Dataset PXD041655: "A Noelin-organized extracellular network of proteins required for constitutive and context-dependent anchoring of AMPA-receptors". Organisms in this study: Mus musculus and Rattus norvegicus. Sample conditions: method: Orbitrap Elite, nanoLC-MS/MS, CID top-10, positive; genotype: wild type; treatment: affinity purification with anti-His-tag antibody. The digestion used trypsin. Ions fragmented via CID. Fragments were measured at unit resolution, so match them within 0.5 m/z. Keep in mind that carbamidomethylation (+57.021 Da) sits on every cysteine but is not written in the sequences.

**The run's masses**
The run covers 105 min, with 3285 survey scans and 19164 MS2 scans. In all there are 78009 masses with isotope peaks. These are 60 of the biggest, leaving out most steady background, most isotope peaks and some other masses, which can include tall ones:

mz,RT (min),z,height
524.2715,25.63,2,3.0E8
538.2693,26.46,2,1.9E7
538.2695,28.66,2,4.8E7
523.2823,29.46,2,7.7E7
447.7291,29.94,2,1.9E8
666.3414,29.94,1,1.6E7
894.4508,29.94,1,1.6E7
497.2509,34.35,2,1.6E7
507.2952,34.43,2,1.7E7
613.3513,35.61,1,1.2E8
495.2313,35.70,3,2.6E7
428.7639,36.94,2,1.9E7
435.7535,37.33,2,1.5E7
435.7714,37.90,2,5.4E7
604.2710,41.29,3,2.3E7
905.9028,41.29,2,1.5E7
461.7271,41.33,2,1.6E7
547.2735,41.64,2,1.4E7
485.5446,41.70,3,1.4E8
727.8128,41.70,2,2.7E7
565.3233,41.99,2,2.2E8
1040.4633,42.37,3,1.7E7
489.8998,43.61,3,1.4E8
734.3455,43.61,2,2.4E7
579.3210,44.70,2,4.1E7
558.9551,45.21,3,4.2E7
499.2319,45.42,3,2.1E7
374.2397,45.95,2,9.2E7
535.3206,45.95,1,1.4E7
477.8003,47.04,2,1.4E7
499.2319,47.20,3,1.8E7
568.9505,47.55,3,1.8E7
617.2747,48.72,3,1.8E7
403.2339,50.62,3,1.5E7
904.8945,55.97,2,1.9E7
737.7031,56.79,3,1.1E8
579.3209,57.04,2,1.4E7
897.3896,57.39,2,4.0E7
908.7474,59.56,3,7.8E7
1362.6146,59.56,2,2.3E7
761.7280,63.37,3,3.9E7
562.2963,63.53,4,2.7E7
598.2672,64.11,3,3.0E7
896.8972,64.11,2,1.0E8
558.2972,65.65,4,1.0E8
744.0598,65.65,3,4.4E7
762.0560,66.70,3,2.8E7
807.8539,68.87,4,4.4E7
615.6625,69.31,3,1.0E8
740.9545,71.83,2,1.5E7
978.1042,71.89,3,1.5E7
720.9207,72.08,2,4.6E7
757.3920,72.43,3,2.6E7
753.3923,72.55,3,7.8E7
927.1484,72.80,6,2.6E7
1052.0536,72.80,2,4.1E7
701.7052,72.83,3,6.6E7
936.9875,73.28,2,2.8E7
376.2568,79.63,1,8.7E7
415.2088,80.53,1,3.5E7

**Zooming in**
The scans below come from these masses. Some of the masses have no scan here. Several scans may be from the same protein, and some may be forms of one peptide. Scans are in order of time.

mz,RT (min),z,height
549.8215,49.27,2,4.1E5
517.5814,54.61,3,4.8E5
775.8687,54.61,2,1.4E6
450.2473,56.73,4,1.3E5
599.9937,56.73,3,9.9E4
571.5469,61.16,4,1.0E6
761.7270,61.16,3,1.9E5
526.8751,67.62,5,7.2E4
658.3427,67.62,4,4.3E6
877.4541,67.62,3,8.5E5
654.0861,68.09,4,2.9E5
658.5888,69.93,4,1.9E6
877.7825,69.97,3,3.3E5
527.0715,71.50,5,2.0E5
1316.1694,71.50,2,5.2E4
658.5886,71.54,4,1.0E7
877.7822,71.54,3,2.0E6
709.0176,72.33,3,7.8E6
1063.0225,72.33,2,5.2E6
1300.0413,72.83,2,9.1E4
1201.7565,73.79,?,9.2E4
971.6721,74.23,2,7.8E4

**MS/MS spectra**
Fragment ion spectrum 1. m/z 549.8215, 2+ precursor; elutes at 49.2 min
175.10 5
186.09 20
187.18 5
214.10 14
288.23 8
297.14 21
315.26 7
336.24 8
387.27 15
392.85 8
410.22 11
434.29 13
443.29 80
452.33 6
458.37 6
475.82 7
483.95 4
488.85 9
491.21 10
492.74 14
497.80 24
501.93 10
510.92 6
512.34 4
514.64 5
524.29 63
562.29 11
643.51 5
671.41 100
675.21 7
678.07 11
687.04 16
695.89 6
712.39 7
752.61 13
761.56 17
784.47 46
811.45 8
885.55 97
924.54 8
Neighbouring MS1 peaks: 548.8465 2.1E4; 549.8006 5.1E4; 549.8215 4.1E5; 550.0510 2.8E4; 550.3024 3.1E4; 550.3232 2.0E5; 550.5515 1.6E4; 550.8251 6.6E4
Peak assignments:
| m/z | ion |
|---|---|
| 175.10 | y(1) +R |
| 288.23 | y(2) +I |
| 387.27 | y(3) +V |
| 524.29 | y(4) +H |
| 671.41 | y(5) +F |
| 336.24 | y(5) 2+ |
| 784.47 | y(6) +L |
| 392.85 | y(6) 2+ |
| 885.55 | y(7) +T |
| 443.29 | y(7) 2+ |
| 492.74 | y(8) 2+ +V |
| 214.10 | b(2) +NV |
| 315.26 | b(3) +T |
| 712.39 | b(6) +LFH |
| 811.45 | b(7) +V |
| 924.54 | b(8) +I |
| 434.29 | y(7)-H2O 2+ |
| 483.95 | y(8)-H2O 2+ |
| 297.14 | b(3)-H2O |
| 410.22 | b(4)-H2O |
| 186.09 | a(2) |
Plausible peptides: {"NVTLFHVIR": "high, 99%"}
From: Noelin (Olfm1, O88998)

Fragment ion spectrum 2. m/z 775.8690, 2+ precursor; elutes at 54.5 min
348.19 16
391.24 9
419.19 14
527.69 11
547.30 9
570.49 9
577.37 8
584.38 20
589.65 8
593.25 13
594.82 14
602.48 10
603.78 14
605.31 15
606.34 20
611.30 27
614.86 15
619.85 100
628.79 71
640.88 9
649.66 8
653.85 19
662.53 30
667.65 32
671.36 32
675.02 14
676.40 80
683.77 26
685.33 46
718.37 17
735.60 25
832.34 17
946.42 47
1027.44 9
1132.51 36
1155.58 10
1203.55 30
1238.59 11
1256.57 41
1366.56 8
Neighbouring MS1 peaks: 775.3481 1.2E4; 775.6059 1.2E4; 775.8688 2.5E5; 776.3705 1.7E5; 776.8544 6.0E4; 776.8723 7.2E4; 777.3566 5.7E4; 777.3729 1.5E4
Peak assignments:
| m/z | ion |
|---|---|
| 718.37 | y(6) |
| 832.34 | y(7) +N |
| 946.42 | y(8) +N |
| 1132.51 | y(9) +W |
| 1203.55 | y(10) +A |
| 602.48 | y(10) 2+ |
| 1366.56 | y(11) +Y |
| 683.77 | y(11) 2+ |
| 348.19 | b(3) +ALY |
| 419.19 | b(4) +A |
| 605.31 | b(5) +W |
| 1027.44 | b(9) |
| 1155.58 | b(10) +Q |
| 1256.57 | b(11) +T |
| 628.79 | b(11) 2+ |
| 685.33 | b(12) 2+ +L |
| 593.25 | y(10)-H2O 2+ |
| 675.02 | y(11)-H2O 2+ |
| 1238.59 | b(11)-H2O |
| 391.24 | a(4) |
| 577.37 | a(5) |
Plausible peptides: {"ALYAWNNGHQTLY": "high, 99%"}
From: Noelin (Olfm1, O88998)

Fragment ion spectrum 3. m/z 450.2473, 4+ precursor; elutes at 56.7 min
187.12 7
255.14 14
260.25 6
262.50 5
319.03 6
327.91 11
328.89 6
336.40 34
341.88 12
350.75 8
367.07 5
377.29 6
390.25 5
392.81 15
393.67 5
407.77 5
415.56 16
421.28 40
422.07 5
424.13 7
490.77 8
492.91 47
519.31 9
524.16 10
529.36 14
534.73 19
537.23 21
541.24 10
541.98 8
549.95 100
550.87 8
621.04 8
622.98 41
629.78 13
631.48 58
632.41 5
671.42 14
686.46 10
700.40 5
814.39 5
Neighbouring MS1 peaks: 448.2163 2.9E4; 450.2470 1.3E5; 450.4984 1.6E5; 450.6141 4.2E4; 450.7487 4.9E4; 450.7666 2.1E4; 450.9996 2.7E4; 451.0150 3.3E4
Compared with scan 1, this peptide measures about 699.33 Da heavier. Recurring here: that scan's y(4), y(5), y(5) 2+, y(6) 2+ and y(8) 2+.
Peak assignments:
| m/z | ion |
|---|---|
| 524.16 | y(4) |
| 671.42 | y(5) +F |
| 336.40 | y(5) 2+ |
| 392.81 | y(6) 2+ +L |
| 492.91 | y(8) 2+ +VT |
| 549.95 | y(9) 2+ +N |
| 367.07 | y(9) 3+ |
| 631.48 | y(10) 2+ +Y |
| 421.28 | y(10) 3+ |
| 424.13 | b(4) |
| 537.23 | b(5) +L |
| 700.40 | b(6) +Y |
| 350.75 | b(6) 2+ |
| 814.39 | b(7) +N |
| 407.77 | b(7) 2+ |
| 519.31 | b(5)-H2O |
Plausible peptides: {"GHQTLYNVTLFHVIR": "high, 99%"}
From: Noelin (Olfm1, O88998)

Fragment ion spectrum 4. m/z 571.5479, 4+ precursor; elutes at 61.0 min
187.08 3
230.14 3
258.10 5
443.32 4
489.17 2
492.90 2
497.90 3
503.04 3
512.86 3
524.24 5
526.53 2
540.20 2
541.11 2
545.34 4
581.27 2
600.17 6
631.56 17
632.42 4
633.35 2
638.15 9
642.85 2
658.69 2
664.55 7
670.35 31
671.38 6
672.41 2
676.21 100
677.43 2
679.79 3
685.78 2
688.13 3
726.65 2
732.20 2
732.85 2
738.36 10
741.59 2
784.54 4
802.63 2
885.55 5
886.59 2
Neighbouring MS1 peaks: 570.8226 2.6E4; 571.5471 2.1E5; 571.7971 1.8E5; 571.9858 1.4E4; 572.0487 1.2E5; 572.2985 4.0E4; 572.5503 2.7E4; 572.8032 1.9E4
Relative to scan 1, this peptide measures about 1184.53 Da heavier. The peaks in common include scan 1's y(4), y(6), y(7) and y(7) 2+.
Peak assignments:
| m/z | ion |
|---|---|
| 524.24 | y(4) |
| 784.54 | y(6) +LF |
| 885.55 | y(7) +T |
| 443.32 | y(7) 2+ |
| 631.56 | y(10) 2+ +YNV |
| 688.13 | y(11) 2+ +L |
| 638.15 | y(16) 3+ |
| 676.21 | y(17) 3+ +N |
| 258.10 | b(2) +AW |
| 230.14 | a(2) |
| 738.36 | y(12) 2+ or y(18) 3+ |
| 886.59 | y(7) isotope |
Plausible peptides: {"AWNNGHQTLYNVTLFHVIR": "high, 99%"}
From: Noelin (Olfm1, O88998)

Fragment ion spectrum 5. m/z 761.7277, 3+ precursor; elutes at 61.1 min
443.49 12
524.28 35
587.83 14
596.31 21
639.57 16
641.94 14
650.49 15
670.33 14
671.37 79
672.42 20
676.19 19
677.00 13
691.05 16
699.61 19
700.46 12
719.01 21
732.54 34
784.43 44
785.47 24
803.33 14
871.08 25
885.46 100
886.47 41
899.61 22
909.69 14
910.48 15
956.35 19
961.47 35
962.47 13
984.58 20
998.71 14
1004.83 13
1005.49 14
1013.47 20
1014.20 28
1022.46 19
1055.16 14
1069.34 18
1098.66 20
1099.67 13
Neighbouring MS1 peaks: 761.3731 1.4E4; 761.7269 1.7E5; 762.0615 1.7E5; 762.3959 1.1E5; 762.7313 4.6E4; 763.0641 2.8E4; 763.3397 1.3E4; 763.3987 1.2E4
Same neutral mass as scan 4, at another charge and at about the same time. The peaks in common include that scan's y(4), y(6), y(7) and y(7) 2+.
Peak assignments:
| m/z | ion |
|---|---|
| 524.28 | y(4) |
| 671.37 | y(5) +F |
| 784.43 | y(6) +L |
| 885.46 | y(7) +T |
| 443.49 | y(7) 2+ |
| 984.58 | y(8) +V |
| 1098.66 | y(9) +N |
| 871.08 | y(14) 2+ |
| 899.61 | y(15) 2+ +G |
| 956.35 | y(16) 2+ +N |
| 1013.47 | y(17) 2+ +N |
| 1022.46 | b(9) |
| 650.49 | b(11) 2+ +YN |
| 998.71 | b(17) 2+ |
| 1055.16 | b(18) 2+ +I |
| 672.42 | y(5) isotope |
| 785.47 | y(6) isotope |
| 886.47 | y(7) isotope |
| 1099.67 | y(9) isotope |
Plausible peptides: {"AWNNGHQTLYNVTLFHVIR": "high, 99%"}
From: Noelin (Olfm1, O88998)

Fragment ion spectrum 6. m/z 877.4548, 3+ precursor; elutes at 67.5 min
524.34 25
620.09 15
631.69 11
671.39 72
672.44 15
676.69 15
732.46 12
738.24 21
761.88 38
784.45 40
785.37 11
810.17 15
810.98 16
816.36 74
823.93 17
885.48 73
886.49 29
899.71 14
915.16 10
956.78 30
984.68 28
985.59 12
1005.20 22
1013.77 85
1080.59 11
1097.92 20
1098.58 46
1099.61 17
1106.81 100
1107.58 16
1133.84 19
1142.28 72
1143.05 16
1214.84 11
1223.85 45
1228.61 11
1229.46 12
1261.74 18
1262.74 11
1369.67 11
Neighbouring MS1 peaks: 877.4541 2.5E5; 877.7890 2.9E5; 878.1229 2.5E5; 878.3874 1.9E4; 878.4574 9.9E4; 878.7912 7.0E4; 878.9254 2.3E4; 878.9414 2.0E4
Relative to scan 4, this peptide measures about 347.18 Da heavier. Shared peaks include that scan's y(4), y(6) and y(7).
Peak assignments:
| m/z | ion |
|---|---|
| 524.34 | y(4) |
| 671.39 | y(5) +F |
| 784.45 | y(6) +L |
| 885.48 | y(7) +T |
| 984.68 | y(8) +V |
| 1098.58 | y(9) +N |
| 1261.74 | y(10) +Y |
| 899.71 | y(15) 2+ |
| 956.78 | y(16) 2+ +N |
| 1013.77 | y(17) 2+ +N |
| 1106.81 | y(18) 2+ +W |
| 1142.28 | y(19) 2+ +A |
| 761.88 | y(19) 3+ |
| 1223.85 | y(20) 2+ +Y |
| 1369.67 | b(12) |
| 823.93 | b(14) 2+ +YN |
| 1228.61 | b(21) 2+ |
| 1080.59 | y(9)-H2O |
| 1214.84 | y(20)-H2O 2+ |
| 915.16 | b(16)-H2O 2+ |
| 738.24 | y(18) 3+ or y(12) 2+ |
| 816.36 | y(20) 3+ or b(7)-NH3 |
| 672.44 | y(5) isotope |
| 785.37 | y(6) isotope |
| 886.49 | y(7) isotope |
| 985.59 | y(8) isotope |
| 1099.61 | y(9) isotope |
| 1262.74 | y(10) isotope |
Plausible peptides: {"ALYAWNNGHQTLYNVTLFHVIR": "high, 99%"}
From: Noelin (Olfm1, O88998)

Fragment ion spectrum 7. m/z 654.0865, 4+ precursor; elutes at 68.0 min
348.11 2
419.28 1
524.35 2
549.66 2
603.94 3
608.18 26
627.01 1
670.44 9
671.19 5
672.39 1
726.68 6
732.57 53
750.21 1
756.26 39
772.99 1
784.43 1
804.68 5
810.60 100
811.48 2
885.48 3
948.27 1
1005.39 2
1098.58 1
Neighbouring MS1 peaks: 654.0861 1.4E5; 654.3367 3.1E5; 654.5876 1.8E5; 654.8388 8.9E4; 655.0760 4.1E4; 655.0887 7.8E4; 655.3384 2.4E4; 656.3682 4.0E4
Peak assignments:
| m/z | ion |
|---|---|
| 784.43 | y(6) |
| 885.48 | y(7) +T |
| 1098.58 | y(9) +NV |
| 549.66 | y(9) 2+ |
| 670.44 | y(17) 3+ |
| 732.57 | y(18) 3+ +W |
| 756.26 | y(19) 3+ +A |
| 810.60 | y(20) 3+ +Y |
| 348.11 | b(3) +ALY |
Plausible peptides: {"ALYAWNN(-nh3)GHQTLYNVTLFHVIR": "very low, 15%", "ALYAWNNGHQ(-nh3)TLYNVTLFHVIR": "very low, 15%", "ALYAWN(-nh3)NGHQTLYNVTLFHVIR": "very low, 5%"}
From: Noelin (Olfm1, O88998), if the peptide is right

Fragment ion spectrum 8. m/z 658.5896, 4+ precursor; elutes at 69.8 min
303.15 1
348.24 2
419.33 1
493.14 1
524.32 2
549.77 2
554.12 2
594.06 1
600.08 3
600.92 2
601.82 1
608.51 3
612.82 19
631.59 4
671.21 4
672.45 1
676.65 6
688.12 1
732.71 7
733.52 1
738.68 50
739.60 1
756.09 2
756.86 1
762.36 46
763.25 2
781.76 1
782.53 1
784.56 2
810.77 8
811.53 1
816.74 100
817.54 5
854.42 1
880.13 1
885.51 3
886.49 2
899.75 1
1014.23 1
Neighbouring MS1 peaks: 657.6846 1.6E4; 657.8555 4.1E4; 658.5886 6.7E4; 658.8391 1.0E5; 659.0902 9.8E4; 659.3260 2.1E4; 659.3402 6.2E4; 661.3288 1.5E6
Compared with scan 6, this peptide measures about 0.99 Da heavier. Shared peaks include that scan's y(5), y(7) and y(19) 3+.
Peak assignments:
| m/z | ion |
|---|---|
| 671.21 | y(5) |
| 885.51 | y(7) +TL |
| 631.59 | y(10) 2+ +YNV |
| 600.08 | y(15) 3+ |
| 762.36 | y(19) 3+ |
| 816.74 | y(20) 3+ +Y |
| 738.68 | y(12) 2+ or y(18) 3+ |
| 886.49 | y(7) isotope |
Plausible peptides: {"ALYAWNN(deam)GHQTLYNVTLFHVIR": "medium, 75%", "ALYAWN(deam)NGHQTLYNVTLFHVIR": "very low, 15%", "ALYAWNNGHQ(deam)TLYNVTLFHVIR": "very low, 5%"}
From: Noelin (Olfm1, O88998)

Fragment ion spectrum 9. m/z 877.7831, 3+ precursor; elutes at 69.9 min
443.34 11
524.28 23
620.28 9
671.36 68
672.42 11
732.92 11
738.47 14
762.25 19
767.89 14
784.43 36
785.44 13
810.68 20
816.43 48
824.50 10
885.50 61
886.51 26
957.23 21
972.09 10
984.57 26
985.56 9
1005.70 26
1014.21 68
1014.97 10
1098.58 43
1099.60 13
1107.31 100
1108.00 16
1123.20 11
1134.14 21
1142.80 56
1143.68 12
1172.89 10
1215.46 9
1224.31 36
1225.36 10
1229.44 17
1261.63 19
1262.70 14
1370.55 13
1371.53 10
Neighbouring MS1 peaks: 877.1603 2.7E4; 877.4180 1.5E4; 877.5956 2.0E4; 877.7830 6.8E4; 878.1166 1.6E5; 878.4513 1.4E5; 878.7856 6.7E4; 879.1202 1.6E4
Relative to scan 6, the neutral mass is about 0.98 Da heavier. Recurring here: that scan's y(8), y(9), y(10), y(16) 2+, y(17) 2+, y(18) 2+, y(19) 3+ and y(20) 2+.
Peak assignments:
| m/z | ion |
|---|---|
| 524.28 | y(4) |
| 671.36 | y(5) +F |
| 784.43 | y(6) +L |
| 885.50 | y(7) +T |
| 443.34 | y(7) 2+ |
| 984.57 | y(8) +V |
| 1098.58 | y(9) +N |
| 1261.63 | y(10) +Y |
| 957.23 | y(16) 2+ |
| 1014.21 | y(17) 2+ +N |
| 1107.31 | y(18) 2+ +W |
| 1142.80 | y(19) 2+ +A |
| 762.25 | y(19) 3+ |
| 1224.31 | y(20) 2+ +Y |
| 816.43 | y(20) 3+ |
| 1370.55 | b(12) |
| 824.50 | b(14) 2+ +YN |
| 1123.20 | b(19) 2+ |
| 1172.89 | b(20) 2+ +V |
| 620.28 | b(11)-H2O 2+ |
| 972.09 | b(17)-H2O 2+ |
| 738.47 | y(12) 2+ or y(18) 3+ |
| 672.42 | y(5) isotope |
| 785.44 | y(6) isotope |
| 886.51 | y(7) isotope |
| 985.56 | y(8) isotope |
| 1099.60 | y(9) isotope |
| 1262.70 | y(10) isotope |
| 1371.53 | b(12) isotope |
Plausible peptides: {"ALYAWNN(deam)GHQTLYNVTLFHVIR": "medium, 75%", "ALYAWNNGHQ(deam)TLYNVTLFHVIR": "very low, 10%"}
From: Noelin (Olfm1, O88998)

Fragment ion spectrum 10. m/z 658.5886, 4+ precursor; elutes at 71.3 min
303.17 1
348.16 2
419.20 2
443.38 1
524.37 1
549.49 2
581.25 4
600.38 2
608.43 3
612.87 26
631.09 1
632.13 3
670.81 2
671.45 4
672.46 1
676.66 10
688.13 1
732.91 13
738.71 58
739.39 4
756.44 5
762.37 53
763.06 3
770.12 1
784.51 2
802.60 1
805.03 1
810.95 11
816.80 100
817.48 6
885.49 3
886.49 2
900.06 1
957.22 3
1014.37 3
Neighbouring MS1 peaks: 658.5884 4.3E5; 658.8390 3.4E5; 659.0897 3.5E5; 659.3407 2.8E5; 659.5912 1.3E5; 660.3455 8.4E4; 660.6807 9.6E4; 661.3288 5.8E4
Against scan 6, the neutral mass is about 0.98 Da heavier. Shared peaks include scan 6's y(5), y(7), y(16) 2+ and y(19) 3+.
Peak assignments:
| m/z | ion |
|---|---|
| 671.45 | y(5) |
| 885.49 | y(7) +TL |
| 581.25 | y(14) 3+ |
| 957.22 | y(16) 2+ +N(deam)G |
| 762.37 | y(19) 3+ +AWN |
| 816.80 | y(20) 3+ +Y |
| 348.16 | b(3) +ALY |
| 676.66 | y(17) 3+ or b(12)-H2O 2+ |
| 738.71 | y(12) 2+ or y(18) 3+ |
| 672.46 | y(5) isotope |
| 886.49 | y(7) isotope |
Plausible peptides: {"ALYAWNN(deam)GHQTLYNVTLFHVIR": "medium, 75%", "ALYAWNNGHQTLYN(deam)VTLFHVIR": "very low, 10%", "ALYAWNNGHQ(deam)TLYNVTLFHVIR": "very low, 5%", "ALYAWN(deam)NGHQTLYNVTLFHVIR": "very low, 5%"}
From: Noelin (Olfm1, O88998)

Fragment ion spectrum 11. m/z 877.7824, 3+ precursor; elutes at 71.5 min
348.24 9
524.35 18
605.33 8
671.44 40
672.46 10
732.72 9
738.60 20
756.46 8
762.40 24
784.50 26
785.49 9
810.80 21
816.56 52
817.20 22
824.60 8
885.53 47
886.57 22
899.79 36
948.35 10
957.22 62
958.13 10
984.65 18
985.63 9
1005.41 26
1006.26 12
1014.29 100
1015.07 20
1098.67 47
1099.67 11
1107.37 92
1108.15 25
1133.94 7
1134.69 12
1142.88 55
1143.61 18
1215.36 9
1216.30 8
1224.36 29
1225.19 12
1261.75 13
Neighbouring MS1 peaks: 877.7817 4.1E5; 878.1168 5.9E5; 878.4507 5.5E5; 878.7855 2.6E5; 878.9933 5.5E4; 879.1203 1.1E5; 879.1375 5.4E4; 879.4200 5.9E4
Against scan 6, this peptide measures about 0.98 Da heavier. Recurring here: that scan's y(5), y(6), y(7), y(8), y(9), y(10), y(15) 2+ and y(16) 2+.
Peak assignments:
| m/z | ion |
|---|---|
| 524.35 | y(4) |
| 671.44 | y(5) +F |
| 784.50 | y(6) +L |
| 885.53 | y(7) +T |
| 984.65 | y(8) +V |
| 1098.67 | y(9) +N |
| 1261.75 | y(10) +Y |
| 738.60 | y(12) 2+ +TL |
| 899.79 | y(15) 2+ +GHQ |
| 957.22 | y(16) 2+ +N(deam) |
| 1014.29 | y(17) 2+ +N |
| 1107.37 | y(18) 2+ +W |
| 1142.88 | y(19) 2+ +A |
| 762.40 | y(19) 3+ |
| 1224.36 | y(20) 2+ +Y |
| 816.56 | y(20) 3+ |
| 348.24 | b(3) +ALY |
| 605.33 | b(5) +AW |
| 824.60 | b(14) 2+ |
| 1215.36 | y(20)-H2O 2+ |
| 672.46 | y(5) isotope |
| 785.49 | y(6) isotope |
| 886.57 | y(7) isotope |
| 985.63 | y(8) isotope |
| 1099.67 | y(9) isotope |
Plausible peptides: {"ALYAWNN(deam)GHQTLYNVTLFHVIR": "fairly high, 85%", "ALYAWNNGHQ(deam)TLYNVTLFHVIR": "very low, 5%"}
From: Noelin (Olfm1, O88998)

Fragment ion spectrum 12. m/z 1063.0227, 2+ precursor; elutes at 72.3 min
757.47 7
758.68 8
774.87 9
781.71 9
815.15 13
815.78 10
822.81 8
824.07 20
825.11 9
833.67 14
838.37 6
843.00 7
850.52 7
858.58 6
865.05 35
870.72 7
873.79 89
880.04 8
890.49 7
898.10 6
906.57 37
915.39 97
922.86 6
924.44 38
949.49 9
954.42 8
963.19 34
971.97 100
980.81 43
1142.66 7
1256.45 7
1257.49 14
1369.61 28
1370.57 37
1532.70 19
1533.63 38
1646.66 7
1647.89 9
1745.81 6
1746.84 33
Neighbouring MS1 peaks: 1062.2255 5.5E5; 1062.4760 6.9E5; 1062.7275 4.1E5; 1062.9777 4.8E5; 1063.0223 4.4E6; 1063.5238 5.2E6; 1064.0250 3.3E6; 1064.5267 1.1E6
Peak assignments:
| m/z | ion |
|---|---|
| 833.67 | b(7) |
| 890.49 | b(8) +G |
| 1256.45 | b(11) +HQT |
| 1369.61 | b(12) +L |
| 1532.70 | b(13) +Y |
| 1646.66 | b(14) +N |
| 824.07 | b(14) 2+ |
| 1745.81 | b(15) +V |
| 873.79 | b(15) 2+ |
| 980.81 | b(17) 2+ +TL |
| 815.15 | b(7)-H2O or b(14)-H2O 2+ |
Plausible peptides: {"ALYAWNNGHQTLYNVTLF": "high, 99%"}
From: Noelin (Olfm1, O88998)

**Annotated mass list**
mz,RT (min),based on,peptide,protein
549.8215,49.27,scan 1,NVTLFHVIR,Olfm1
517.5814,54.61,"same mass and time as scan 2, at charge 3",ALYAWNNGHQTLY,Olfm1
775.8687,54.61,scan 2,ALYAWNNGHQTLY,Olfm1
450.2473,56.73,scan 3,GHQTLYNVTLFHVIR,Olfm1
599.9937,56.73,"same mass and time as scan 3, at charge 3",GHQTLYNVTLFHVIR,Olfm1
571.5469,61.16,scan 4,AWNNGHQTLYNVTLFHVIR,Olfm1
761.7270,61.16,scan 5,AWNNGHQTLYNVTLFHVIR,Olfm1
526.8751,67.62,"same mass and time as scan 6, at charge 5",ALYAWNNGHQTLYNVTLFHVIR,Olfm1
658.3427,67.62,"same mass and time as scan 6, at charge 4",ALYAWNNGHQTLYNVTLFHVIR,Olfm1
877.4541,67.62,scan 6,ALYAWNNGHQTLYNVTLFHVIR,Olfm1
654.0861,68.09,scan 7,ALYAWNN(-nh3)GHQTLYNVTLFHVIR (only a guess),"Olfm1, if the peptide is right"
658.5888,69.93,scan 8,ALYAWNN(deam)GHQTLYNVTLFHVIR (site uncertain),Olfm1
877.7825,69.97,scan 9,ALYAWNN(deam)GHQTLYNVTLFHVIR (site uncertain),Olfm1
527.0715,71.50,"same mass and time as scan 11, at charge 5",ALYAWNN(deam)GHQTLYNVTLFHVIR (site uncertain),Olfm1
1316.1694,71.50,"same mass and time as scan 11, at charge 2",ALYAWNN(deam)GHQTLYNVTLFHVIR (site uncertain),Olfm1
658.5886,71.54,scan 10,ALYAWNN(deam)GHQTLYNVTLFHVIR (site uncertain),Olfm1
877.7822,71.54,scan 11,ALYAWNN(deam)GHQTLYNVTLFHVIR (site uncertain),Olfm1
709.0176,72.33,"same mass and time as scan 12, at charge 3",ALYAWNNGHQTLYNVTLF,Olfm1
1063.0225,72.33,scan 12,ALYAWNNGHQTLYNVTLF,Olfm1
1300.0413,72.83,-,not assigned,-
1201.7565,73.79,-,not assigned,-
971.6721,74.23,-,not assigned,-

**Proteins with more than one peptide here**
- Scans 1, 2, 3, 4, 5, 6, 8, 9, 10, 11 and 12: 6 peptides of Noelin (Olfm1, O88998). These scans cover residues 460-481 of its 485 residues. Scan 7 may belong here too.